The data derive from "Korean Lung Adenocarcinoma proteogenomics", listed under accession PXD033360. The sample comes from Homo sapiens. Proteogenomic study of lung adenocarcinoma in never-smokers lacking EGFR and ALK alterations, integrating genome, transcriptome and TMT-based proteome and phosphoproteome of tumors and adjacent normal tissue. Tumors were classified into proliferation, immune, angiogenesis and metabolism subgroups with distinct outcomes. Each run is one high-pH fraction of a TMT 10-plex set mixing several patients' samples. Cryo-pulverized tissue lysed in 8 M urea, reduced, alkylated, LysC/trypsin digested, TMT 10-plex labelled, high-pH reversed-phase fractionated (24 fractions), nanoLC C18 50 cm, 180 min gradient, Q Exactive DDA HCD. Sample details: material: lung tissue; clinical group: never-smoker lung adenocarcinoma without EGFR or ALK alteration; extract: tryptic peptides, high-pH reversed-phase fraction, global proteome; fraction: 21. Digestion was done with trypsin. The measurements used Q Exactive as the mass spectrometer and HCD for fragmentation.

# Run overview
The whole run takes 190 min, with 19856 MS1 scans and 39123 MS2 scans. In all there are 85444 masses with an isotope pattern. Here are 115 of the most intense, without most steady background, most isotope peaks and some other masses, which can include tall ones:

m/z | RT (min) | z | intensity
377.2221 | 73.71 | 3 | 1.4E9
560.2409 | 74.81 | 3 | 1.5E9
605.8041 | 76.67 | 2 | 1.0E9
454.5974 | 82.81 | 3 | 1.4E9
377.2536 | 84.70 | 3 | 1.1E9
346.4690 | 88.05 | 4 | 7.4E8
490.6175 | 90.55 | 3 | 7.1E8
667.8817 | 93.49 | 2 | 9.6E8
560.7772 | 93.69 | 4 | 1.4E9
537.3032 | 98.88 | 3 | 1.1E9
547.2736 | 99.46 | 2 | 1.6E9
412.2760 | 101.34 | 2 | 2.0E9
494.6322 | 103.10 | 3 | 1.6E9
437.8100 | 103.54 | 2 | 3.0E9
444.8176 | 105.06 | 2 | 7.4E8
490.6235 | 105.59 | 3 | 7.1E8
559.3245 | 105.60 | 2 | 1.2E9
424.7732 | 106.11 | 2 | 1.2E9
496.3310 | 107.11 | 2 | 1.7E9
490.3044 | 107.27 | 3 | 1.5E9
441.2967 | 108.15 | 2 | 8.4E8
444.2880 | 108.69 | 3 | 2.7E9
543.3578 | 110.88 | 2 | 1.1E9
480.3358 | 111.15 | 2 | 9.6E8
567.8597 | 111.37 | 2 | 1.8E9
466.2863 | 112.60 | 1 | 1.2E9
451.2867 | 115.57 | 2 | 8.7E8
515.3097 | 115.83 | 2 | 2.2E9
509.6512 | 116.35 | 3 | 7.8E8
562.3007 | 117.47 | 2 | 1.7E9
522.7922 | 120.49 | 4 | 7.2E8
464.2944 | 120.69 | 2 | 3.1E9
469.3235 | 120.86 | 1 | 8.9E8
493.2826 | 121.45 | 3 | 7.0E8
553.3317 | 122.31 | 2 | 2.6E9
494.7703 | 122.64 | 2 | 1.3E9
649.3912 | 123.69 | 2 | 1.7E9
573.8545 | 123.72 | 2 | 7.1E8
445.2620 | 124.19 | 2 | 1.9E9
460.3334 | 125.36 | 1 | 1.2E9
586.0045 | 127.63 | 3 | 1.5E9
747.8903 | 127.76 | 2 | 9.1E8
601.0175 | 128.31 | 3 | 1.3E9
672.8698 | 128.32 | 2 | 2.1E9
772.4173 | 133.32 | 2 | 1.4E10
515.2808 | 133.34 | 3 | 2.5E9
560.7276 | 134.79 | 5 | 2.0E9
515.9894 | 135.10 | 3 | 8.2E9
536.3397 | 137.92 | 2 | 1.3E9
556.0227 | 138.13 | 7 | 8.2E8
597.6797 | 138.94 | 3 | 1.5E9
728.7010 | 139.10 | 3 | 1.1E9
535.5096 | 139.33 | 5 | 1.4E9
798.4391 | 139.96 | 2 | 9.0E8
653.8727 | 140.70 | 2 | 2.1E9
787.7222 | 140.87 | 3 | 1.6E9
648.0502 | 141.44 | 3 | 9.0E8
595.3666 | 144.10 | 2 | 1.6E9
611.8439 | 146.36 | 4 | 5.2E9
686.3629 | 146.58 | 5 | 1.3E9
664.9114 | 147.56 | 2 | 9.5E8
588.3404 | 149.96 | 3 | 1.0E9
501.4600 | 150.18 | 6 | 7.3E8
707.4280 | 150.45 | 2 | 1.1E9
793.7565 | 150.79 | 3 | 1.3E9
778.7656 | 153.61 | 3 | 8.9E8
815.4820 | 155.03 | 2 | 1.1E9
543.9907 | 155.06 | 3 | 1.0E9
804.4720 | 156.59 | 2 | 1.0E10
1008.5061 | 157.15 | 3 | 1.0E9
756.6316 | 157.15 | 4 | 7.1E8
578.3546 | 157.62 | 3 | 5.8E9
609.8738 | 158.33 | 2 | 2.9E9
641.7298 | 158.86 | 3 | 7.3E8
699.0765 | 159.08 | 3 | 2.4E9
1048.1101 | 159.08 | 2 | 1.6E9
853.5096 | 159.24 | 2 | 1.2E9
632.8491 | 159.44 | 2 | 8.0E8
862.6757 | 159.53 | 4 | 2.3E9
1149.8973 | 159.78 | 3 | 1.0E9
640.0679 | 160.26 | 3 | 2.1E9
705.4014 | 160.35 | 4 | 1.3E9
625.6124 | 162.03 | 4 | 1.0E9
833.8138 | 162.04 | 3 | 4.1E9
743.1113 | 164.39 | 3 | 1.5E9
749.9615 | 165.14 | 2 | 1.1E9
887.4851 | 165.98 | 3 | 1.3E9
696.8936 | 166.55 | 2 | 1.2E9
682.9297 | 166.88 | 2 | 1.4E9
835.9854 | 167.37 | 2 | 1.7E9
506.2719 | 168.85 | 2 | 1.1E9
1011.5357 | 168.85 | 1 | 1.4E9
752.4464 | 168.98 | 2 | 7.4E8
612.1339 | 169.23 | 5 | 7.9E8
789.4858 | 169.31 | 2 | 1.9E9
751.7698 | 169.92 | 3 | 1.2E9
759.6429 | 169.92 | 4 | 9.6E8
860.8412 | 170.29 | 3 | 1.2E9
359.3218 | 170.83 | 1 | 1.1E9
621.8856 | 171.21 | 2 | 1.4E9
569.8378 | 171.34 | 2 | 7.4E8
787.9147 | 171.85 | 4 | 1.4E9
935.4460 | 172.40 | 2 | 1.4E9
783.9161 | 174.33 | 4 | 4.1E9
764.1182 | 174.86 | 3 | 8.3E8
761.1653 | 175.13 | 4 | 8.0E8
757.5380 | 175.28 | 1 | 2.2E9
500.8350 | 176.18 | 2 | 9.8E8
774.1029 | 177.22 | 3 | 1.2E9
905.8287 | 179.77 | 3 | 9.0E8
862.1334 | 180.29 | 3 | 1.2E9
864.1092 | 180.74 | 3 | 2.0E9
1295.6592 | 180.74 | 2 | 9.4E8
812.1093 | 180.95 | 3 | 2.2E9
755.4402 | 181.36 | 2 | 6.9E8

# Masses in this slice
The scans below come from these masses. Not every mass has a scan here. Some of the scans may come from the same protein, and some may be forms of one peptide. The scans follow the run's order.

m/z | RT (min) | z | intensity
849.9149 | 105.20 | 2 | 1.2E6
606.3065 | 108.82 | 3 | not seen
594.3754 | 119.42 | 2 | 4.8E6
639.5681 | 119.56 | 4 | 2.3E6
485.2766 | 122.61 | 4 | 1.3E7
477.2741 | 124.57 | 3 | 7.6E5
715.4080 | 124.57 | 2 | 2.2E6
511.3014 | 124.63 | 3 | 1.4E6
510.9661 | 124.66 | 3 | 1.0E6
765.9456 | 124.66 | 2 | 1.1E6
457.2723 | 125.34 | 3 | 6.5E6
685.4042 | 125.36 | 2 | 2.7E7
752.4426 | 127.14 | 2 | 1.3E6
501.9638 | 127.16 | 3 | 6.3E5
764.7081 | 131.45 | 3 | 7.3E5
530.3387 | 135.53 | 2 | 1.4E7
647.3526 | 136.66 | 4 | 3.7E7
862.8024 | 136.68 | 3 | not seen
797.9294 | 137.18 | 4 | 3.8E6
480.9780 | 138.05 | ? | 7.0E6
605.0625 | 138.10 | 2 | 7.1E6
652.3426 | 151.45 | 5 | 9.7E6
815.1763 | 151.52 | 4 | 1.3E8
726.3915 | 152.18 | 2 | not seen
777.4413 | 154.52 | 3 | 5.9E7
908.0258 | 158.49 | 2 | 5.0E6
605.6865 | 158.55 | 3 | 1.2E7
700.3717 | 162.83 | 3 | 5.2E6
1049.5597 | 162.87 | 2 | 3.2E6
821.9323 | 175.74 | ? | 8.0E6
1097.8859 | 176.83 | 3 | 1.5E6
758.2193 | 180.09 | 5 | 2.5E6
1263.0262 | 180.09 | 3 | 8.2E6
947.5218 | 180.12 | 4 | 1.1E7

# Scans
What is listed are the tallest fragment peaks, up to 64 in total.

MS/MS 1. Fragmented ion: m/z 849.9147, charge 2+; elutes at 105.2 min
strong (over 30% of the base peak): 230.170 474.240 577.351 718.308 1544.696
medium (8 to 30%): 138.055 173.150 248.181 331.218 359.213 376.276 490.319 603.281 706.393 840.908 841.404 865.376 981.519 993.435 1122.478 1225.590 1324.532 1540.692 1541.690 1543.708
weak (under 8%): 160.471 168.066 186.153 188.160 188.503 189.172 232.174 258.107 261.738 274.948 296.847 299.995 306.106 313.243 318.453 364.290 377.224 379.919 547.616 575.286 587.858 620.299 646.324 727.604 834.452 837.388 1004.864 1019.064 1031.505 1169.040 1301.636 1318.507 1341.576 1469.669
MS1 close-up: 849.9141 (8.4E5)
What each peak is:
* 230.17 = whole tag
* 718.31 = b4+
* 474.24 = b2+
* 577.35 = y3+
* 981.52 = y6+
* 376.28 = y1+
* 993.44 = b6+
* 706.39 = y4+
* 1122.48 = b7+
* 841.40 = precursor-NH3++
* 603.28 = b3+
* 490.32 = y2+
* 840.91 = precursor-H2O++
* 1225.59 = y8+
* 331.22 = a1+
* 865.38 = b5+
* 359.21 = b1+
* 575.29 = a3+
* 834.45 = y5+
* 837.39 = a5+
* 258.11 = internal QE
Proposed sequence: [TMT6plex]-EDEDFQESNK[TMT6plex] (prob. 99%)
Protein: Ceruloplasmin (CP, P00450)

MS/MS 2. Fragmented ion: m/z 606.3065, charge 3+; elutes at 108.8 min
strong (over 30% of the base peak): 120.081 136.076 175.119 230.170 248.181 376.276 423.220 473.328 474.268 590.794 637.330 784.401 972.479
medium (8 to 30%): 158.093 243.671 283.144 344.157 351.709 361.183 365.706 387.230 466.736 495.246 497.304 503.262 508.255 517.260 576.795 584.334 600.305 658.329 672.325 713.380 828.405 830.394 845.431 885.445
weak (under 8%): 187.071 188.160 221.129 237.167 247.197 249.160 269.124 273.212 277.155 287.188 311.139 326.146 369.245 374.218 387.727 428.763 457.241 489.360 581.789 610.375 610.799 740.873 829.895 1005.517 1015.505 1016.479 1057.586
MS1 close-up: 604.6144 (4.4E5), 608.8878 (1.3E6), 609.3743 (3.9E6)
What each peak is:
* 423.22 = b5++
* 230.17 = whole tag
* 136.08 = Y immonium
* 175.12 = y1+
* 120.08 = F immonium
* 637.33 = y5+
* 784.40 = y6+
* 474.27 = y4+
* 590.79 = b8++
* 972.48 = y8+
* 361.18 = y3+
* 672.33 = b9++
* 158.09 = y1-NH3+
* 508.26 = b7-H2O++
* 466.74 = b6++
* 517.26 = b7++
* 828.41 = b5-NH3+
* 584.33 = b3-NH3+
* 845.43 = b5+
* 344.16 = y3-NH3+
* 365.71 = b4++
* 283.14 = internal FY-CO
* 497.30 = b2-NH3+
* 885.45 = y7+
* 713.38 = b4-NH3+
* 600.31 = precursor-H2O+++
* 457.24 = y4-NH3+
* 187.07 = internal GE
* 581.79 = b8-H2O++
* 249.16 = internal YL-CO
* 277.16 = internal YL
* 1015.51 = b7-H2O+
* 311.14 = internal FY
* 1016.48 = b7-NH3+
Proposed sequence: [TMT6plex]-RQSEDSTFYLGER (prob. 99%)
Protein: Ceruloplasmin (CP, P00450)

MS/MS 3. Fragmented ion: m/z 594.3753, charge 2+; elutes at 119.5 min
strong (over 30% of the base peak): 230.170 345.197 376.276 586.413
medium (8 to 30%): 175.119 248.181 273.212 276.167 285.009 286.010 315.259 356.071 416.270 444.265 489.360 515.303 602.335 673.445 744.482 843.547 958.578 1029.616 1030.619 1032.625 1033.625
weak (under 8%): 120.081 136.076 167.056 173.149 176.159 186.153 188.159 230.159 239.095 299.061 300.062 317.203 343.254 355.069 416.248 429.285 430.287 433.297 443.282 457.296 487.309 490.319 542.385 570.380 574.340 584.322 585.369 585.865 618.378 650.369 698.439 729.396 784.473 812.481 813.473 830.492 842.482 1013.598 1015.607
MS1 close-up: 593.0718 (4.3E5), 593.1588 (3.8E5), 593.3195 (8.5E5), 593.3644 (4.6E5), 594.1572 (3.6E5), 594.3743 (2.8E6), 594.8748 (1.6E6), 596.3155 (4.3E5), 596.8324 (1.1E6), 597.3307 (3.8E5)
What each peak is:
* 230.17 = whole tag
* 345.20 = b1+
* 586.41 = y3+
* 376.28 = y1+
* 444.27 = b2+
* 602.34 = b4+
* 673.45 = y4+
* 515.30 = b3+
* 416.27 = a2+
* 744.48 = y5+
* 843.55 = y6+
* 489.36 = y2+
* 487.31 = a3+
* 574.34 = a4+
* 584.32 = b4-H2O+
* 585.87 = precursor-NH3++
* 317.20 = a1+
* 585.37 = precursor-H2O++
Proposed sequence: [TMT6plex]-DVASPLK[TMT6plex] (prob. 99%)
Protein: Nucleoporin NUP188 (NUP188, Q5SRE5)

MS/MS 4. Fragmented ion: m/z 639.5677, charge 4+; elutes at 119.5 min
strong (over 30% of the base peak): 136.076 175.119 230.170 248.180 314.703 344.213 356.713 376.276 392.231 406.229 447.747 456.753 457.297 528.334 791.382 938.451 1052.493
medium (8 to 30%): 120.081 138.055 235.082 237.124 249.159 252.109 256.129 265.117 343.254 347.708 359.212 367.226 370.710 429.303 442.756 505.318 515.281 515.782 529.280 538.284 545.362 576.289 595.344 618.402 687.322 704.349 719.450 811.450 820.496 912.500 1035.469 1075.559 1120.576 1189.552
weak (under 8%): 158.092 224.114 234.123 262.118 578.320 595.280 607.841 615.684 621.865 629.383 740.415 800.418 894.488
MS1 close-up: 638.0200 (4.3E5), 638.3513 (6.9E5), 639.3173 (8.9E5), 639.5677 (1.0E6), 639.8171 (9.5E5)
What each peak is:
* 230.17 = whole tag
* 457.30 = b2+
* 791.38 = y6+
* 344.21 = b1+
* 136.08 = Y immonium
* 938.45 = y7+
* 1052.49 = y8+
* 175.12 = y1+
* 528.33 = b3+
* 429.30 = a2+
* 811.45 = b6-CH4SO+
* 704.35 = y5+
* 576.29 = y4+
* 120.08 = F immonium
* 912.50 = b7-CH4SO+
* 1035.47 = y8-NH3+
* 1075.56 = b8-CH4SO+
* 687.32 = y5-NH3+
* 1189.55 = y9+
* 158.09 = y1-NH3+
* 595.28 = y9++
* 740.42 = b5-CH4SO+
Proposed sequence: [TMT6plex]-NLAM[Oxidation]EATYINHNFSQQC[Carbamidomethyl]LR (prob. 90%)
Protein: Eukaryotic translation initiation factor 3 subunit D (EIF3D, O15371)

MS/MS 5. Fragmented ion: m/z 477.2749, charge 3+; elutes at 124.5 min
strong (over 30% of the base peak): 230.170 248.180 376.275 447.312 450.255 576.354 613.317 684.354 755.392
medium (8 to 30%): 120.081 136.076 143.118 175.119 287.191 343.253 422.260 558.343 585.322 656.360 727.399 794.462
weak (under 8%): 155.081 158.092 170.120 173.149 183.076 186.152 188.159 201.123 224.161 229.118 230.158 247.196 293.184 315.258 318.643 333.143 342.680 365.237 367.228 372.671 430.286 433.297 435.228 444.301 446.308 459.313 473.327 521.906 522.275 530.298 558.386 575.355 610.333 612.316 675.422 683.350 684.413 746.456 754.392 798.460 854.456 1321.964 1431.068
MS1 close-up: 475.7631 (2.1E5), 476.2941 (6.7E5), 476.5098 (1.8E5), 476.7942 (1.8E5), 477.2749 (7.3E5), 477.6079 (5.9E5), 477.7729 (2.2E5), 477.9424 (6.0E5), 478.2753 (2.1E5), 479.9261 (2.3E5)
What each peak is:
* 684.35 = b4+
* 376.28 = y1+
* 230.17 = whole tag
* 613.32 = b3+
* 447.31 = y2+
* 755.39 = b5+
* 576.35 = y3+
* 450.26 = b2+
* 136.08 = Y immonium
* 656.36 = a4+
* 585.32 = a3+
* 558.34 = y3-H2O+
* 422.26 = a2+
* 287.19 = b1+
* 727.40 = a5+
* 675.42 = y4+
* 229.12 = internal VE
* 201.12 = internal VE-CO
* 854.46 = b6+
* 746.46 = y5+
* 224.16 = y2++
* 430.29 = y2-NH3+
Proposed sequence: [TMT6plex]-GYYAAVEAK[TMT6plex] (prob. 99%)
Protein: Superkiller complex protein 2 (SKIC2, Q15477)

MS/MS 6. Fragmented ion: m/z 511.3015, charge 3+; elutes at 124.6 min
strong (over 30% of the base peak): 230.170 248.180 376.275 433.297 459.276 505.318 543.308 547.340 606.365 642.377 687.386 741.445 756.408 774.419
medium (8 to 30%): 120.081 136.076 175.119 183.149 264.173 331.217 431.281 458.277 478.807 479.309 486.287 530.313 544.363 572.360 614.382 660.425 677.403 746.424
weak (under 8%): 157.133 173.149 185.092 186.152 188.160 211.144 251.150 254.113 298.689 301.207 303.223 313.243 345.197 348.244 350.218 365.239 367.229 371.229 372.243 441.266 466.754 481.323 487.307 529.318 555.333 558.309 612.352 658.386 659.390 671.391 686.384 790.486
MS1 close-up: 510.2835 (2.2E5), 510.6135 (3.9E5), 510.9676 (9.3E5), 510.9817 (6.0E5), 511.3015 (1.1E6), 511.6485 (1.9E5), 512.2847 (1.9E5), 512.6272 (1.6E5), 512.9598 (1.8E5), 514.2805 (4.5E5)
What each peak is:
* 230.17 = whole tag
* 547.34 = y3+
* 687.39 = b4+
* 459.28 = b2+
* 376.28 = y1+
* 433.30 = y2+
* 774.42 = b5+
* 756.41 = b5-H2O+
* 572.36 = b3+
* 183.15 = internal PL-CO
* 660.43 = y4+
* 530.31 = y3-NH3+
* 331.22 = b1+
* 544.36 = a3+
* 746.42 = a5+
* 431.28 = a2+
* 441.27 = b2-H2O+
* 211.14 = internal PL
* 659.39 = a4+
* 185.09 = internal SP
* 555.33 = b3-NH3+
* 303.22 = a1+
Proposed sequence: [TMT6plex]-TQIDSPLNGK[TMT6plex] picked at isotope +1 (prob. 99%)
Protein: Vascular cell adhesion protein 1 (VCAM1, P19320)

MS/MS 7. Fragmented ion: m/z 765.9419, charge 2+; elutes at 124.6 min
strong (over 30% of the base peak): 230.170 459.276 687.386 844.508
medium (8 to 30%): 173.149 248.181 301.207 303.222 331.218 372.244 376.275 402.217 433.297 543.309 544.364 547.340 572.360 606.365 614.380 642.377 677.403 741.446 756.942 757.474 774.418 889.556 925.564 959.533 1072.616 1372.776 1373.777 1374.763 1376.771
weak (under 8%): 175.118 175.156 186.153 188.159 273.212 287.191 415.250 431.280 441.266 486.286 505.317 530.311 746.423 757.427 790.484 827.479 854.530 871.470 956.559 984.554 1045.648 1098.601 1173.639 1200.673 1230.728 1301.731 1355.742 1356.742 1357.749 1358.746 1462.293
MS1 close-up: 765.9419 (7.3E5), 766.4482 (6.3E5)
What each peak is:
* 230.17 = whole tag
* 687.39 = b4+
* 844.51 = y6+
* 459.28 = b2+
* 331.22 = b1+
* 433.30 = y2+
* 757.47 = y5+
* 376.28 = y1+
* 547.34 = y3+
* 774.42 = b5+
* 959.53 = y7+
* 572.36 = b3+
* 756.94 = precursor-H2O++
* 303.22 = a1+
* 544.36 = a3+
* 1072.62 = y8+
* 757.43 = precursor-NH3++
* 431.28 = a2+
* 441.27 = b2-H2O+
* 1098.60 = b8+
* 956.56 = a7+
* 746.42 = a5+
* 1200.67 = y9+
* 827.48 = y6-NH3+
* 984.55 = b7+
* 871.47 = b6+
* 530.31 = y3-NH3+
Proposed sequence: [TMT6plex]-TQIDSPLNGK[TMT6plex] (prob. 90%)
Protein: Vascular cell adhesion protein 1 (VCAM1, P19320)
Likely interfering peptide: [TMT6plex]-AANGVVLATEK[TMT6plex] [z=2] - b2+ 372.24, b3+ 486.29, y2+ 505.32, b4+ 543.31, y3+ 606.37, b5+ 642.38, y4+ 677.40, b6+ 741.45, y5+ 790.48, b7+ 854.53, y6+ 889.56, b8+ 925.56, y8+ 1045.65, y10+ 1230.73

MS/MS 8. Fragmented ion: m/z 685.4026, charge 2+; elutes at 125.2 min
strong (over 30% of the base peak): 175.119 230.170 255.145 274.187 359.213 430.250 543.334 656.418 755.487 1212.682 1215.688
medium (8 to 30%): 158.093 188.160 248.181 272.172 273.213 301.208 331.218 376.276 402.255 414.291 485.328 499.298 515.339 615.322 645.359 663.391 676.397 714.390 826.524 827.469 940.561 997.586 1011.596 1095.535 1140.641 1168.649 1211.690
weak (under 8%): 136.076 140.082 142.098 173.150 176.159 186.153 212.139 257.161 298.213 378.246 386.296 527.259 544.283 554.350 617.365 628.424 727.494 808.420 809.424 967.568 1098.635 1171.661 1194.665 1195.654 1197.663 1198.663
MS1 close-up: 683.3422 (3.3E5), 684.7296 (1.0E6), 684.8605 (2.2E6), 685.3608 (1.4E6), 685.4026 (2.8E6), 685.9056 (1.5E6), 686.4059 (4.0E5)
What each peak is:
* 230.17 = whole tag
* 656.42 = b4+
* 543.33 = b3+
* 255.15 = y2-NH3+
* 430.25 = b2+
* 359.21 = b1+
* 175.12 = y1+
* 755.49 = b5+
* 1011.60 = y10+
* 331.22 = a1+
* 826.52 = b6+
* 272.17 = y2+
* 827.47 = y8+
* 940.56 = b7+
* 676.40 = precursor-H2O++
* 714.39 = y7+
* 615.32 = y6+
* 402.26 = a2+
* 158.09 = y1-NH3+
* 515.34 = a3+
* 997.59 = b8+
* 1098.64 = b9+
* 628.42 = a4+
* 298.21 = internal ALL
* 544.28 = y5+
* 527.26 = y5-NH3+
* 727.49 = a5+
Proposed sequence: [TMT6plex]-EALLVANGTPR (prob. 99%)
Protein: Aldehyde dehydrogenase family 16 member A1 (ALDH16A1, Q8IZ83)

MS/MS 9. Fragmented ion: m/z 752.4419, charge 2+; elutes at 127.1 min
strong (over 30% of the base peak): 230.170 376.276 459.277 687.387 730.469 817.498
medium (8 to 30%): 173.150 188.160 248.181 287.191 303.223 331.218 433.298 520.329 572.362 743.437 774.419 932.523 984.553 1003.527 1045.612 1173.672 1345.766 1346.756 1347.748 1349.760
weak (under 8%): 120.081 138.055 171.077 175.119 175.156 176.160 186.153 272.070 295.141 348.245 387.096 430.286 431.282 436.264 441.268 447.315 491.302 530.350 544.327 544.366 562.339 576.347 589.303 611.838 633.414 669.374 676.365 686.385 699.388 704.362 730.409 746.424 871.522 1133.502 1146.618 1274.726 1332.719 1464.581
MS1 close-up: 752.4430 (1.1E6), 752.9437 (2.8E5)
What each peak is:
* 230.17 = whole tag
* 687.39 = b4+
* 817.50 = y6+
* 730.47 = y5+
* 459.28 = b2+
* 376.28 = y1+
* 331.22 = b1+
* 433.30 = y2+
* 520.33 = y3+
* 932.52 = y7+
* 774.42 = b5+
* 572.36 = b3+
* 743.44 = precursor-H2O++
* 984.55 = b7+
* 1173.67 = y9+
* 303.22 = a1+
* 1045.61 = y8+
* 544.37 = a3+
* 669.37 = b4-H2O+
* 431.28 = a2+
* 746.42 = a5+
* 441.27 = b2-H2O+
* 633.41 = y4+
Proposed sequence: [TMT6plex]-TQIDSPLSGK[TMT6plex] (prob. 99%)
Protein: Vascular cell adhesion protein 1 (VCAM1, P19320)

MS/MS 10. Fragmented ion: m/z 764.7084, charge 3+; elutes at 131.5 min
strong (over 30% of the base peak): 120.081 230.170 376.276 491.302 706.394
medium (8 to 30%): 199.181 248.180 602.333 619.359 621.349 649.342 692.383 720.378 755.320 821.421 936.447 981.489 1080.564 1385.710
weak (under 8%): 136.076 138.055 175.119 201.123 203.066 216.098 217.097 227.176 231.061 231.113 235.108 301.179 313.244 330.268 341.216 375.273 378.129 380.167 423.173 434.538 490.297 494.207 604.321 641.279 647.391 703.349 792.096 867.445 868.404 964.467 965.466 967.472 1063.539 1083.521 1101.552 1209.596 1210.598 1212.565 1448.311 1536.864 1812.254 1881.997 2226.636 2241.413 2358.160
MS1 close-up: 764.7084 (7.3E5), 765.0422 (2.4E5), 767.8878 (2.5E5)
What each peak is:
* 376.28 = y1+
* 491.30 = y2+
* 230.17 = whole tag
* 706.39 = y4+
* 120.08 = F immonium
* 199.18 = a2+
* 981.49 = b9+
* 619.36 = y3+
* 936.45 = y6+
* 602.33 = y3-NH3+
* 720.38 = b7+
* 821.42 = y5+
* 692.38 = a7+
* 1080.56 = b10+
* 621.35 = a6+
* 649.34 = b6+
* 227.18 = b2+
* 301.18 = y3-H2O++
* 1210.60 = b11+ M+1
* 965.47 = b9-NH3+ M+1
* 423.17 = internal NNGH
* 1209.60 = b11+
* 378.13 = internal FDD
* 1083.52 = y7+
* 964.47 = b9-NH3+
* 867.45 = b8+
* 1063.54 = b10-NH3+
* 203.07 = internal DS
* 1212.57 = y8+
* 703.35 = b7-NH3+
* 380.17 = internal NGHA
* 231.06 = internal DD
* 216.10 = internal SQ
* 341.22 = b3+
Proposed sequence: ILNNGHAFNVEFDDSQDK[TMT6plex] (prob. 99%)
Protein: Carbonic anhydrase 2 (CA2, P00918)

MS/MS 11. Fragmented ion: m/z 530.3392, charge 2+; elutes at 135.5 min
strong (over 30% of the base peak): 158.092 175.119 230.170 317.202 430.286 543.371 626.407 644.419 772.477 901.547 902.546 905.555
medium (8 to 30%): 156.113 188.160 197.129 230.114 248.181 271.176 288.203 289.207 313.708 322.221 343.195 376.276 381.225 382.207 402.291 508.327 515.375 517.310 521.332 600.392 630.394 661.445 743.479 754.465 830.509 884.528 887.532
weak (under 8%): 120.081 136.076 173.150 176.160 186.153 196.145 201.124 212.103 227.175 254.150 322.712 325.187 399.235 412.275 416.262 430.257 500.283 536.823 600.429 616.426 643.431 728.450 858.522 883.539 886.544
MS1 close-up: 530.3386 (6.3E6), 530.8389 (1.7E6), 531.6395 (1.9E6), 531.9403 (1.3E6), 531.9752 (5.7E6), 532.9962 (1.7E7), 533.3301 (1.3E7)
What each peak is:
* 175.12 = y1+
* 543.37 = b3+
* 430.29 = b2+
* 230.17 = whole tag
* 644.42 = b4+
* 772.48 = b5+
* 317.20 = b1+
* 158.09 = y1-NH3+
* 626.41 = b4-H2O+
* 271.18 = y2-NH3+
* 743.48 = y6+
* 230.11 = internal TQ
* 289.21 = a1+
* 630.39 = y5+
* 402.29 = a2+
* 754.47 = b5-H2O+
* 517.31 = y4+
* 288.20 = y2+
* 515.38 = a3+
* 343.20 = internal LTQ
* 521.33 = precursor-H2O++
* 325.19 = internal LTQ-H2O
* 500.28 = y4-NH3+
* 212.10 = internal TQ-H2O
* 616.43 = a4+
* 399.24 = y3-NH3+
* 412.28 = b2-H2O+
* 416.26 = y3+
* 227.18 = internal LL
Proposed sequence: [TMT6plex]-SLLTQLR (prob. 99%)
Protein: 2-aminoethanethiol dioxygenase (ADO, Q96SZ5)

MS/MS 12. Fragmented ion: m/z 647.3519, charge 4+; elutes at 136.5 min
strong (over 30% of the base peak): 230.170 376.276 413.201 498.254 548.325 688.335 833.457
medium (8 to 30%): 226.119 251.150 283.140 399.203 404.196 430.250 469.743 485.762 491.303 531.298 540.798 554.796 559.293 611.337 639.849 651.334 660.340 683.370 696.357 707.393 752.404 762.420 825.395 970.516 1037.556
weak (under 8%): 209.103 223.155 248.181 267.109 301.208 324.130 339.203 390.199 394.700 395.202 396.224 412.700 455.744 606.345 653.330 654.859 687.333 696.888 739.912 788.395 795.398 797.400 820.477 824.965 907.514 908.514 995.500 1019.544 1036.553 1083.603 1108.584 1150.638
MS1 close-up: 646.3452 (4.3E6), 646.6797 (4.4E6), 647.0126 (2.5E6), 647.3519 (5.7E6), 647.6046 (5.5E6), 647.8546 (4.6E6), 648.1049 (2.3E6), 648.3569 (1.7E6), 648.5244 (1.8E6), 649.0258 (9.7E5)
What each peak is:
* 688.34 = b4+
* 413.20 = b5++
* 498.25 = b7++
* 376.28 = y1+
* 833.46 = y6+
* 230.17 = whole tag
* 548.33 = y3+
* 559.29 = b3+
* 762.42 = y5+
* 970.52 = y7+
* 825.40 = b5+
* 554.80 = b8++
* 660.34 = a4+
* 226.12 = internal PQ
* 491.30 = y2+
* 469.74 = b6++
* 639.85 = b10++
* 430.25 = b2+
* 485.76 = y7++
* 752.40 = b12++
* 251.15 = internal HL
* 404.20 = b5-H2O++
* 683.37 = y11++
* 283.14 = internal GPQ
* 611.34 = b9++
* 797.40 = a5+
* 654.86 = y10++
* 396.22 = internal LGPQ
* 739.91 = y12++
* 1083.60 = y8+
* 995.50 = b7+
* 223.16 = internal HL-CO
* 324.13 = internal HAD
* 209.10 = internal HA
* 1108.58 = b8+
* 824.97 = y14++
* 339.20 = internal PQL
* 301.21 = b1+
* 267.11 = internal EH
Proposed sequence: [TMT6plex]-AEEEHLGILGPQLHADVGDK[TMT6plex] (prob. 99%)
Protein: Ceruloplasmin (CP, P00450)
Likely interfering peptide: [TMT6plex]-GTFATLSELHC[Carbamidomethyl]DK[TMT6plex] [z=3] - b4+ 606.35, y3+ 651.33, b5+ 707.39, y4+ 788.40, b6+ 820.48, b7+ 907.51, b8+ 1036.55

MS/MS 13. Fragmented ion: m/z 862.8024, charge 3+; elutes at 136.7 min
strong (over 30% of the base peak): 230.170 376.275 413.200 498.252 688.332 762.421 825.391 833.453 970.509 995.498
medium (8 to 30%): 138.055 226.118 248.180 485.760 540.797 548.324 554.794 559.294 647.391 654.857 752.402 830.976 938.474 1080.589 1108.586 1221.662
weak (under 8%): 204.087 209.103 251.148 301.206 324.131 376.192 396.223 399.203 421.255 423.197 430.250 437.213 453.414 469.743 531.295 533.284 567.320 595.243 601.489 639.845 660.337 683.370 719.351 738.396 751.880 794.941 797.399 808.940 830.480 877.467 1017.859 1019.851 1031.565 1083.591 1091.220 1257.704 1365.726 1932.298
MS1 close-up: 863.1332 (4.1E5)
Same neutral mass as scan 12, in a different charge state and at about the same time. Recurring here: scan 12's y3+, y5+, y6+, y7+, y7++, y8+, y10++ and y11++.
What each peak is:
* 498.25 = b7++
* 413.20 = b5++
* 688.33 = b4+
* 376.28 = y1+
* 230.17 = whole tag
* 833.45 = y6+
* 825.39 = b5+
* 995.50 = b7+
* 762.42 = y5+
* 970.51 = y7+
* 647.39 = y4+
* 752.40 = b12++
* 548.32 = y3+
* 1108.59 = b8+
* 559.29 = b3+
* 554.79 = b8++
* 485.76 = y7++
* 938.47 = b6+
* 1221.66 = b9+
* 226.12 = internal PQ
* 1080.59 = a8+
* 654.86 = y10++
* 1083.59 = y8+
* 797.40 = a5+
* 1365.73 = y11+
* 683.37 = y11++
* 531.30 = a3+
* 877.47 = b14++
* 469.74 = b6++
* 324.13 = internal HAD
* 808.94 = b13++
* 251.15 = internal HL
* 660.34 = a4+
* 430.25 = b2+
* 639.85 = b10++
* 437.21 = internal EHLG
* 423.20 = internal HADV
* 396.22 = internal LGPQ
* 301.21 = b1+
* 209.10 = internal HA
* 421.26 = internal HLGI
Proposed sequence: [TMT6plex]-AEEEHLGILGPQLHADVGDK[TMT6plex] (prob. 99%)
Protein: Ceruloplasmin (CP, P00450)

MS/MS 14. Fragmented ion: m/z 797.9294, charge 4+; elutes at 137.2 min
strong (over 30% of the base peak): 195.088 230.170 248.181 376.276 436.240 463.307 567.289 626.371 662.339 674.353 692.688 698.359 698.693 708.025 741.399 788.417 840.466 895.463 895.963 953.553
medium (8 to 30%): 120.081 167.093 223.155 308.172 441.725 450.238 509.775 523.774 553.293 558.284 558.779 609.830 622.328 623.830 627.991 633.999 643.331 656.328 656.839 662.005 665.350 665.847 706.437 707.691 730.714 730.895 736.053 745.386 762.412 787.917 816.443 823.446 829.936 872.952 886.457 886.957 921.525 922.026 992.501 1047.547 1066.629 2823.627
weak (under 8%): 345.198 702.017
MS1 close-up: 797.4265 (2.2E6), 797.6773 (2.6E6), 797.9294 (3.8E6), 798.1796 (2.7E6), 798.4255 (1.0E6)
What each peak is:
* 626.37 = y3+
* 953.55 = y6+
* 230.17 = whole tag
* 840.47 = y5+
* 741.40 = y4+
* 463.31 = y2+
* 895.96 = b13++ M+1
* 376.28 = y1+
* 662.34 = b15+++ M+1
* 708.03 = b16+++ M+1
* 788.42 = b11++ M+1
* 195.09 = internal HG
* 674.35 = b9++
* 567.29 = b7++
* 895.46 = b13++
* 787.92 = b11++
* 450.24 = b5++
* 1066.63 = y7+
* 523.77 = b6++
* 745.39 = b17+++
* 223.16 = y2-H2O++
* 623.83 = b8++
* 662.01 = b15+++
* 707.69 = b16+++
* 886.96 = b13-NH3++
* 992.50 = b15++
* 665.85 = b9-NH3++
* 730.90 = b10++
* 665.35 = b9-H2O++
* 167.09 = internal HG-CO
* 308.17 = internal GHI
* 441.73 = b5-NH3++
* 823.45 = y5-NH3+
* 558.78 = b7-NH3++
* 762.41 = b4+
* 558.28 = b7-H2O++
* 886.46 = b13-H2O++
* 829.94 = b12-NH3++
* 120.08 = F immonium
* 345.20 = b1+
Proposed sequence: [TMT6plex]-DRFNHFSLTLNTNHGHILVDYSK[TMT6plex] picked at isotope +2 (prob. 99%)
Protein: Glucose-6-phosphate isomerase (GPI, P06744)

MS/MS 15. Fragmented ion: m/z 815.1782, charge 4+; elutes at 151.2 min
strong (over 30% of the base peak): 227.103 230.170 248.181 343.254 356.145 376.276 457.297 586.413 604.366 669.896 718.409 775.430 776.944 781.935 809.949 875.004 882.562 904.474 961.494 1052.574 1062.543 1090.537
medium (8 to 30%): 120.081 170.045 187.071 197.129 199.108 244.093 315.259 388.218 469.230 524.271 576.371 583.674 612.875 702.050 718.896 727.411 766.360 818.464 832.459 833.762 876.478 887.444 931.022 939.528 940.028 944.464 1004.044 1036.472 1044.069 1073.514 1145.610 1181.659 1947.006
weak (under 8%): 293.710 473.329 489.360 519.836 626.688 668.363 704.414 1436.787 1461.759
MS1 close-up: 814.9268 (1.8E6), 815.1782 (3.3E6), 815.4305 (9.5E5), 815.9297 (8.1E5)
What each peak is:
* 1090.54 = b8+
* 669.90 = y9++
* 457.30 = b2+
* 230.17 = whole tag
* 586.41 = y3+
* 961.49 = b7+
* 718.41 = b4+
* 775.43 = b5+
* 376.28 = y1+
* 604.37 = b3+
* 227.10 = internal EP
* 356.15 = internal EPE
* 904.47 = b6+
* 882.56 = y6+
* 1062.54 = a8+
* 343.25 = b1+
* 776.94 = y11++
* 187.07 = internal GE
* 199.11 = internal EP-CO
* 718.90 = y10-NH3++
* 576.37 = a3+
* 120.08 = F immonium
* 727.41 = y10++
* 876.48 = a6+
* 1073.51 = b8-NH3+
* 315.26 = a1+
* 944.46 = b7-NH3+
* 469.23 = internal PEEL
* 612.88 = y8++
* 887.44 = b6-NH3+
* 244.09 = internal GEG
* 293.71 = y3++
* 1436.79 = y10-NH3+
* 519.84 = y7++
* 489.36 = y2+
Proposed sequence: [TMT6plex]-LNFNGEGEPEELM[Oxidation]VDNWRPAQPLK[TMT6plex] (prob. 90%)
Protein: Carbonic anhydrase 2 (CA2, P00918)

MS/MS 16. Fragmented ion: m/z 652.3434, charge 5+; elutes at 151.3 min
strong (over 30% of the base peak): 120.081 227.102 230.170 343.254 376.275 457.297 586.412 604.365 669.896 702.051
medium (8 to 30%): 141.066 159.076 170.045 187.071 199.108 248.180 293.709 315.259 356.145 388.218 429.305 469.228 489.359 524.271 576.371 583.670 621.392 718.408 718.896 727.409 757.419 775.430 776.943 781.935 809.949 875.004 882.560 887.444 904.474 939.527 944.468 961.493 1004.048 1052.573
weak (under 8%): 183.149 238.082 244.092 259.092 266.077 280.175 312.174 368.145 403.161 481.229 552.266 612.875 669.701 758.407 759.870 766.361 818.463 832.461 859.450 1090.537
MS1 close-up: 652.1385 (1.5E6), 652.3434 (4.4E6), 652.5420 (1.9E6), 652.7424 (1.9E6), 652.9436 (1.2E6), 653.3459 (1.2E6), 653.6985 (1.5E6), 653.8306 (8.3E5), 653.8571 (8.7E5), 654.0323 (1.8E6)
The same neutral mass as scan 15, at another charge and at about the same time. Recurring here: that scan's y2+, y3+, y3++, y6+, y8++, y9++, y10++ and y11++.
What each peak is:
* 457.30 = b2+
* 376.28 = y1+
* 230.17 = whole tag
* 604.37 = b3+
* 586.41 = y3+
* 120.08 = F immonium
* 669.90 = y9++
* 343.25 = b1+
* 227.10 = internal EP
* 356.15 = internal EPE
* 776.94 = y11++
* 775.43 = b5+
* 718.41 = b4+
* 187.07 = internal GE
* 576.37 = a3+
* 727.41 = y10++
* 199.11 = internal EP-CO
* 489.36 = y2+
* 882.56 = y6+
* 315.26 = a1+
* 944.47 = b7-NH3+
* 293.71 = y3++
* 469.23 = internal PEEL
* 904.47 = b6+
* 887.44 = b6-NH3+
* 961.49 = b7+
* 159.08 = internal GE-CO
* 757.42 = b5-H2O+
* 429.31 = a2+
* 718.90 = y10-NH3++
* 1090.54 = b8+
* 758.41 = b5-NH3+
* 612.88 = y8++
* 244.09 = internal GEG
* 259.09 = internal EE
Proposed sequence: [TMT6plex]-LNFNGEGEPEELM[Oxidation]VDNWRPAQPLK[TMT6plex] (prob. 90%)
Protein: Carbonic anhydrase 2 (CA2, P00918)

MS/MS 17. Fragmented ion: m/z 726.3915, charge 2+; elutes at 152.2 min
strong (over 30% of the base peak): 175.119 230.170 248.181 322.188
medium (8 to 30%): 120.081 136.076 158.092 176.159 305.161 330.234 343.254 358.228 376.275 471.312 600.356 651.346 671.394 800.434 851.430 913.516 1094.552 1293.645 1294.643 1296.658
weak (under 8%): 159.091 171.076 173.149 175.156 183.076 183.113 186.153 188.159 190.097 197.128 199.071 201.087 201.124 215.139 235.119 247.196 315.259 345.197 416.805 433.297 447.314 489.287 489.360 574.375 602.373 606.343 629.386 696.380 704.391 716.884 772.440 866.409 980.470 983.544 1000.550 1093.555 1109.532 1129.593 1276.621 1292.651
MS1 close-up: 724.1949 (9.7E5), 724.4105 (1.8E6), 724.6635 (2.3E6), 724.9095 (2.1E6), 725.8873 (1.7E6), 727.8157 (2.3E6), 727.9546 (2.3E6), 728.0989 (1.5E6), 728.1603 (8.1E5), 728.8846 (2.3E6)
What each peak is:
* 230.17 = whole tag
* 175.12 = y1+
* 322.19 = y2+
* 120.08 = F immonium
* 358.23 = b1+
* 800.43 = b5+
* 671.39 = b4+
* 600.36 = b3+
* 330.23 = a1+
* 305.16 = y2-NH3+
* 471.31 = b2+
* 158.09 = y1-NH3+
* 1094.55 = y9+ M+1
* 851.43 = y7+
* 651.35 = y5+
* 913.52 = b6+
* 1093.56 = y9+
* 980.47 = y8+
* 716.88 = precursor-H2O++
* 1000.55 = b7+
* 772.44 = a5+
* 1129.59 = b8+
Proposed sequence: [TMT6plex]-QLEAELSEFR picked at isotope +1 (prob. 99%)
Protein: Nesprin-3 (SYNE3, Q6ZMZ3)

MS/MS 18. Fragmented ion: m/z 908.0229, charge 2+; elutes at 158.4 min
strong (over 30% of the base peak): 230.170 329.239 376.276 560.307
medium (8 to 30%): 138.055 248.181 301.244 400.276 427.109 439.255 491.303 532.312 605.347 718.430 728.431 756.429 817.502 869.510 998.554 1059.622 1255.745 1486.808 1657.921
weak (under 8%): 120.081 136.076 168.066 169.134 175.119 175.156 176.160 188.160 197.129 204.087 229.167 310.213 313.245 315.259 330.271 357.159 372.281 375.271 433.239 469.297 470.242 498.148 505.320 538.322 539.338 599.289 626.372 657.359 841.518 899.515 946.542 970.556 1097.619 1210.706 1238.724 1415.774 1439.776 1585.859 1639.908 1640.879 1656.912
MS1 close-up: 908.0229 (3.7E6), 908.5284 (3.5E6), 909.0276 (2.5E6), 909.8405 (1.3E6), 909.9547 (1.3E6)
What each peak is:
* 230.17 = whole tag
* 376.28 = y1+
* 560.31 = b3+
* 329.24 = b1+
* 400.28 = b2+
* 301.24 = a1+
* 756.43 = b5+
* 532.31 = a3+
* 1255.75 = y9+
* 605.35 = y3+
* 998.55 = b7+
* 718.43 = y4+
* 869.51 = b6+
* 728.43 = a5+
* 439.26 = internal PVIE
* 1059.62 = y7+
* 491.30 = y2+
* 1486.81 = y11+
* 817.50 = y5+
* 1097.62 = b8+
* 946.54 = y6+
* 197.13 = internal PV
* 169.13 = internal PV-CO
* 538.32 = internal PVIEV
* 372.28 = a2+
* 357.16 = internal C[Carbamidomethyl]PV
* 1439.78 = b11+
* 1415.77 = y10+
* 657.36 = b4+
* 1210.71 = b9+
* 310.21 = internal PVI
* 841.52 = a6+
* 1238.72 = y9-NH3+
* 899.52 = precursor-NH3++
* 470.24 = internal C[Carbamidomethyl]PVI
* 970.56 = a7+
Proposed sequence: [TMT6plex]-VAC[Carbamidomethyl]PVIEVINDK[TMT6plex] (prob. 99%)
Protein: Polypeptide N-acetylgalactosaminyltransferase 5 (GALNT5, Q7Z7M9)

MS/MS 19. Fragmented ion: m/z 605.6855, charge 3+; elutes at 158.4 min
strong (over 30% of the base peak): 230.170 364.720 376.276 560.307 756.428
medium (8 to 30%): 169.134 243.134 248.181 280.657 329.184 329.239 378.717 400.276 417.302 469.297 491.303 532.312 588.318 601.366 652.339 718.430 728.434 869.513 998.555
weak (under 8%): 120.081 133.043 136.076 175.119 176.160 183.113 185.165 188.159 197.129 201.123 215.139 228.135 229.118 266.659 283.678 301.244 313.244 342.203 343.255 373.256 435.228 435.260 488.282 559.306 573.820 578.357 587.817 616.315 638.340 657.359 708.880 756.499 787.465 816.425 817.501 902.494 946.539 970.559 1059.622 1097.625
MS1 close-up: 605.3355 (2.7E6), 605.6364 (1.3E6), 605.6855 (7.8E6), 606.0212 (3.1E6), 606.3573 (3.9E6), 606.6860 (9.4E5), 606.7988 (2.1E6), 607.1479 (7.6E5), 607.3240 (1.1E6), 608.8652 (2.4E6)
The same neutral mass as scan 18, at another charge and at about the same time. Shared peaks include scan 18's b7+, b8+, y1+, y2+, y4+, y5+, y6+ and y7+.
What each peak is:
* 560.31 = b3+
* 756.43 = b5+
* 376.28 = y1+
* 230.17 = whole tag
* 718.43 = y4+
* 998.56 = b7+
* 169.13 = internal PV-CO
* 491.30 = y2+
* 400.28 = b2+
* 728.43 = a5+
* 869.51 = b6+
* 532.31 = a3+
* 243.13 = internal IE
* 329.24 = b1+
* 588.32 = y3-NH3+
* 946.54 = y6+
* 817.50 = y5+
* 201.12 = internal EV-CO
* 301.24 = a1+
* 1059.62 = y7+
* 215.14 = internal IE-CO
* 657.36 = b4+
* 133.04 = C(cam) immonium
* 229.12 = internal EV
* 197.13 = internal PV
* 970.56 = a7+
* 228.14 = internal IN
* 1097.63 = b8+
* 342.20 = internal VIE
Proposed sequence: [TMT6plex]-VAC[Carbamidomethyl]PVIEVINDK[TMT6plex] (prob. 99%)
Protein: Polypeptide N-acetylgalactosaminyltransferase 5 (GALNT5, Q7Z7M9)

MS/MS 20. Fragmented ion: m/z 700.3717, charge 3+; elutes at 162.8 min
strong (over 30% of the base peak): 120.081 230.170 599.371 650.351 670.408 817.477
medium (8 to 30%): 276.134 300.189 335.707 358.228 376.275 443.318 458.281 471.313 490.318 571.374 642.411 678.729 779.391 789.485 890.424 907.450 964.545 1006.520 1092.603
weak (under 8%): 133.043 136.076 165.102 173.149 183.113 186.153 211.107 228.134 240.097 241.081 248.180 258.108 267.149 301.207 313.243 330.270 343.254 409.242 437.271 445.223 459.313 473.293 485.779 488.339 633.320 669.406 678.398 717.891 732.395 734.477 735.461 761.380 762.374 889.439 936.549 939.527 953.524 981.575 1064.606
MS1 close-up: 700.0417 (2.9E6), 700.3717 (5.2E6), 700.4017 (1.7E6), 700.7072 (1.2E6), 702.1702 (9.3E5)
What each peak is:
* 670.41 = b5+
* 120.08 = F immonium
* 230.17 = whole tag
* 817.48 = b6+
* 599.37 = b4+
* 650.35 = y3+
* 779.39 = y4+
* 376.28 = y1+
* 490.32 = y2+
* 471.31 = b3+
* 907.45 = y5+
* 964.55 = b7+
* 276.13 = internal FQ
* 642.41 = a5+
* 1092.60 = b8+
* 789.49 = a6+
* 890.42 = y5-NH3+
* 358.23 = b2+
* 443.32 = a3+
* 1006.52 = y6+
* 571.37 = a4+
* 761.38 = y4-H2O+
* 228.13 = internal QV
* 445.22 = y5-H2O++
* 301.21 = b1+
* 936.55 = a7+
* 889.44 = y5-H2O+
* 258.11 = internal QE
* 1064.61 = a8+
* 633.32 = y3-NH3+
* 473.29 = y2-NH3+
* 240.10 = internal QE-H2O
* 133.04 = C(cam) immonium
Proposed sequence: [TMT6plex]-AGLQAFFQVQEC[Carbamidomethyl]NK[TMT6plex] picked at isotope +1 (prob. 85%)
Protein: Ceruloplasmin (CP, P00450)

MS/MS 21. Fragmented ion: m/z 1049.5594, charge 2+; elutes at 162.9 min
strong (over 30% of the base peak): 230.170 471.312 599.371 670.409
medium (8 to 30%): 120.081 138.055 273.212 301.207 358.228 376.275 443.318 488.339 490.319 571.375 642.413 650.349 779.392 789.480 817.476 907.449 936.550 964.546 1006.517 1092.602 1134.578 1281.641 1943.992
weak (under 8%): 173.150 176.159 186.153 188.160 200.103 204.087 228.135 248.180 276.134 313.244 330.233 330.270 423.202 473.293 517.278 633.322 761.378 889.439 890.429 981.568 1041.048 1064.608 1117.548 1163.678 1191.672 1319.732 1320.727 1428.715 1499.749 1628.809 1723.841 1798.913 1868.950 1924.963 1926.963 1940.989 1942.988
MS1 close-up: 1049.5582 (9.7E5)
What each peak is:
* 230.17 = whole tag
* 599.37 = b4+
* 670.41 = b5+
* 471.31 = b3+
* 358.23 = b2+
* 817.48 = b6+
* 376.28 = y1+
* 443.32 = a3+
* 907.45 = y5+
* 1092.60 = b8+
* 650.35 = y3+
* 301.21 = b1+
* 964.55 = b7+
* 779.39 = y4+
* 789.48 = a6+
* 273.21 = a1+
* 1006.52 = y6+
* 571.38 = a4+
* 490.32 = y2+
* 1281.64 = y8+
* 642.41 = a5+
* 1134.58 = y7+
* 120.08 = F immonium
* 936.55 = a7+
* 1428.72 = y9+
* 1191.67 = b9+
* 1499.75 = y10+
* 890.43 = y5-NH3+
* 1041.05 = precursor-NH3++
* 276.13 = internal FQ
* 330.23 = a2+
* 761.38 = y4-H2O+
* 1064.61 = a8+
* 1117.55 = y7-NH3+
* 473.29 = y2-NH3+
* 889.44 = y5-H2O+
* 200.10 = internal QA
* 1319.73 = b10+
* 423.20 = internal FFQ
* 633.32 = y3-NH3+
* 228.14 = internal QV
* 1163.68 = a9+
Proposed sequence: [TMT6plex]-AGLQAFFQVQEC[Carbamidomethyl]NK[TMT6plex] (prob. 99%)
Protein: Ceruloplasmin (CP, P00450)

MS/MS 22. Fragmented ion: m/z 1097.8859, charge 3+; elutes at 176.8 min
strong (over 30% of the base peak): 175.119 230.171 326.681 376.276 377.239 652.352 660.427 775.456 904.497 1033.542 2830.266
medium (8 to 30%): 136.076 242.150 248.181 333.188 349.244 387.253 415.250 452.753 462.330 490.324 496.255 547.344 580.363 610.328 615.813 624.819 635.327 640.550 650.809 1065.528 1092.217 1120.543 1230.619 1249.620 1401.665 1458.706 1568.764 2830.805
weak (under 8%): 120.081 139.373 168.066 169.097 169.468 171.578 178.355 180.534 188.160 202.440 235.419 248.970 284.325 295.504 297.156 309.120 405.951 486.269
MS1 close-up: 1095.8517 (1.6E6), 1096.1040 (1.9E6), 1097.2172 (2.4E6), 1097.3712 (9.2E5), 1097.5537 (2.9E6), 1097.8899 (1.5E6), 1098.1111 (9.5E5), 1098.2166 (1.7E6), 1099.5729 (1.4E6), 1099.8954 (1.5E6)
What each peak is:
* 230.17 = whole tag
* 326.68 = y5++
* 377.24 = b1+
* 775.46 = b5+
* 660.43 = b4+
* 1033.54 = b7+
* 652.35 = y5+
* 904.50 = b6+
* 175.12 = y1+
* 547.34 = b3+
* 1230.62 = b9-H2O+
* 333.19 = y3+
* 349.24 = a1+
* 635.33 = y5-NH3+
* 490.32 = b2+
* 1120.54 = y9-NH3+
* 242.15 = internal QL
* 462.33 = a2+
* 136.08 = Y immonium
* 120.08 = F immonium
Proposed sequence: [TMT6plex]-FLGLDEEQSVQLLQC[Carbamidomethyl]YLQEDYRGTR picked at isotope +2 (prob. 85%)
Protein: Nucleoporin NUP188 (NUP188, Q5SRE5)

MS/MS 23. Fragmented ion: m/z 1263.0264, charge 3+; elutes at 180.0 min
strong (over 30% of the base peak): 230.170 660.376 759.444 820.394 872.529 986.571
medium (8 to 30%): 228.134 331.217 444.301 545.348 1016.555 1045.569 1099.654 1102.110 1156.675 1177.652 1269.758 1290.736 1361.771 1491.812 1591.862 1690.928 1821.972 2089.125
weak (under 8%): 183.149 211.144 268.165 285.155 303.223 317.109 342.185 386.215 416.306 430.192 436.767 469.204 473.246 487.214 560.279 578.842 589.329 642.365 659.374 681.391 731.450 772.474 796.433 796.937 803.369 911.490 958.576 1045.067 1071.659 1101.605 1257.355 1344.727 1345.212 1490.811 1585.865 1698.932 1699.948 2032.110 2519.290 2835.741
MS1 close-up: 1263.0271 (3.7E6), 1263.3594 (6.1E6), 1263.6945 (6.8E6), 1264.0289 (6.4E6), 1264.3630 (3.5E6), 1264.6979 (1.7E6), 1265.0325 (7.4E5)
What each peak is:
* 660.38 = b4+
* 820.39 = y8+
* 759.44 = b5+
* 986.57 = b7+
* 872.53 = b6+
* 230.17 = whole tag
* 1099.65 = b8+
* 1156.68 = b9+
* 331.22 = b1+
* 1591.86 = y13+
* 444.30 = b2+
* 1177.65 = y9+
* 1361.77 = y11+
* 1269.76 = b10+
* 1045.57 = y18++ M+1
* 1102.11 = y19++ M+1
* 1690.93 = y14+
* 228.13 = internal IN
* 1290.74 = y10+
* 545.35 = b3+
* 1016.56 = y17++
* 1821.97 = y15+
* 2089.13 = y18+
* 1491.81 = y12+ M+1
* 1490.81 = y12+
* 560.28 = y6+
* 416.31 = a2+
* 2032.11 = y17+
* 1101.61 = y19++
* 681.39 = y11++
* 1045.07 = y18++
* 268.17 = internal LGP
* 589.33 = y9++
* 796.94 = y13++ M+1
* 958.58 = a7+
* 285.16 = internal NIG
* 183.15 = internal PL-CO
* 211.14 = internal PL
* 731.45 = a5+
* 386.22 = y4+
* 1585.87 = b14+
* 796.43 = y13++
* 1071.66 = a8+
* 473.25 = y5+
* 803.37 = y8-NH3+
* 303.22 = a1+
* 1699.95 = b15+ M+1
* 1698.93 = b15+
* 317.11 = internal GGSD
* 911.49 = y15++
* 642.37 = b4-H2O+
* 342.19 = internal PLM
* 1257.36 = precursor-NH3+++
Proposed sequence: [TMT6plex]-TITDVINIGIGGSDLGPLMVTEALK[TMT6plex]PYSSGGPR (prob. 99%)
Protein: Glucose-6-phosphate isomerase (GPI, P06744)

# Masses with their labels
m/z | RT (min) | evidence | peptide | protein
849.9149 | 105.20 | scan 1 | [TMT6plex]-EDEDFQESNK[TMT6plex] | CP
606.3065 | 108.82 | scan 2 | [TMT6plex]-RQSEDSTFYLGER | CP
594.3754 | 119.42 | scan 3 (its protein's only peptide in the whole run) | [TMT6plex]-DVASPLK[TMT6plex] | NUP188 (rests on one peptide)
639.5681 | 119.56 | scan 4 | [TMT6plex]-NLAM[Oxidation]EATYINHNFSQQC[Carbamidomethyl]LR | EIF3D
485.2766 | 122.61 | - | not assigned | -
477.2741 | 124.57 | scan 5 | [TMT6plex]-GYYAAVEAK[TMT6plex] | SKIC2
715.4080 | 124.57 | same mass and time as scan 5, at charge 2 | [TMT6plex]-GYYAAVEAK[TMT6plex] | SKIC2
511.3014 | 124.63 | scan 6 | [TMT6plex]-TQIDSPLNGK[TMT6plex] picked at isotope +1 | VCAM1
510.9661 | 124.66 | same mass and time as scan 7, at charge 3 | [TMT6plex]-TQIDSPLNGK[TMT6plex] | VCAM1
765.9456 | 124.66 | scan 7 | [TMT6plex]-TQIDSPLNGK[TMT6plex] | VCAM1
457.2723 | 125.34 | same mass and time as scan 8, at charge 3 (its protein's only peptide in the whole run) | [TMT6plex]-EALLVANGTPR | ALDH16A1 (rests on one peptide)
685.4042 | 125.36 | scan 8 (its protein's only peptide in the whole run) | [TMT6plex]-EALLVANGTPR | ALDH16A1 (rests on one peptide)
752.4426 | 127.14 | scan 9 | [TMT6plex]-TQIDSPLSGK[TMT6plex] | VCAM1
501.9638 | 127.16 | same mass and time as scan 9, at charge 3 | [TMT6plex]-TQIDSPLSGK[TMT6plex] | VCAM1
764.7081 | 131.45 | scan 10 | ILNNGHAFNVEFDDSQDK[TMT6plex] | CA2
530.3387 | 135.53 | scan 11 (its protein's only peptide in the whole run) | [TMT6plex]-SLLTQLR | ADO (rests on one peptide)
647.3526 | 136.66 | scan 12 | [TMT6plex]-AEEEHLGILGPQLHADVGDK[TMT6plex] | CP
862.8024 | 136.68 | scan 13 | [TMT6plex]-AEEEHLGILGPQLHADVGDK[TMT6plex] | CP
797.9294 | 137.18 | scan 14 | [TMT6plex]-DRFNHFSLTLNTNHGHILVDYSK[TMT6plex] picked at isotope +2 | GPI
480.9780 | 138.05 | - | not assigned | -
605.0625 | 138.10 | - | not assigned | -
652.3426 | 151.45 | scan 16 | [TMT6plex]-LNFNGEGEPEELM[Oxidation]VDNWRPAQPLK[TMT6plex] | CA2
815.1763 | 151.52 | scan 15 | [TMT6plex]-LNFNGEGEPEELM[Oxidation]VDNWRPAQPLK[TMT6plex] | CA2
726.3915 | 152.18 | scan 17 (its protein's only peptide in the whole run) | [TMT6plex]-QLEAELSEFR picked at isotope +1 | SYNE3 (rests on one peptide)
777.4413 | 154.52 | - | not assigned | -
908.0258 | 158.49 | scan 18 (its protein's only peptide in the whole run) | [TMT6plex]-VAC[Carbamidomethyl]PVIEVINDK[TMT6plex] | GALNT5 (rests on one peptide)
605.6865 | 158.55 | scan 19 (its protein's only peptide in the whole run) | [TMT6plex]-VAC[Carbamidomethyl]PVIEVINDK[TMT6plex] | GALNT5 (rests on one peptide)
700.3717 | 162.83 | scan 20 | [TMT6plex]-AGLQAFFQVQEC[Carbamidomethyl]NK[TMT6plex] picked at isotope +1 | CP
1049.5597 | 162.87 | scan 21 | [TMT6plex]-AGLQAFFQVQEC[Carbamidomethyl]NK[TMT6plex] | CP
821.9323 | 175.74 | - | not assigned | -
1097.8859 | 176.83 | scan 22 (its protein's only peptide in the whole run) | [TMT6plex]-FLGLDEEQSVQLLQC[Carbamidomethyl]YLQEDYRGTR picked at isotope +2 | NUP188 (rests on one peptide)
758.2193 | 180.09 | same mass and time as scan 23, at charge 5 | [TMT6plex]-TITDVINIGIGGSDLGPLMVTEALK[TMT6plex]PYSSGGPR | GPI
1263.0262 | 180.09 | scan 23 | [TMT6plex]-TITDVINIGIGGSDLGPLMVTEALK[TMT6plex]PYSSGGPR | GPI
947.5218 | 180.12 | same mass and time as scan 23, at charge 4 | [TMT6plex]-TITDVINIGIGGSDLGPLMVTEALK[TMT6plex]PYSSGGPR | GPI

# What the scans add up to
- Scans 1, 2, 12, 13, 20 and 21: 4 peptides of Ceruloplasmin (CP, P00450). These scans cover residues 346-359, 610-619, 720-732 and 800-819 of its 1065 residues.
- Scans 3 and 22: 2 peptides of Nucleoporin NUP188 (NUP188, Q5SRE5). These scans cover residues 66-72 and 81-105 of its 1749 residues.
- Scans 6, 7 and 9: 2 peptides of Vascular cell adhesion protein 1 (VCAM1, P19320). These scans cover residues 61-70 and 349-358 of its 739 residues.
- Scans 10, 15 and 16: 2 peptides of Carbonic anhydrase 2 (CA2, P00918). These scans cover residues 59-76 and 228-251 of its 260 residues.
- Scans 14 and 23: 2 peptides of Glucose-6-phosphate isomerase (GPI, P06744). These scans cover residues 35-57 and 148-180 of its 558 residues.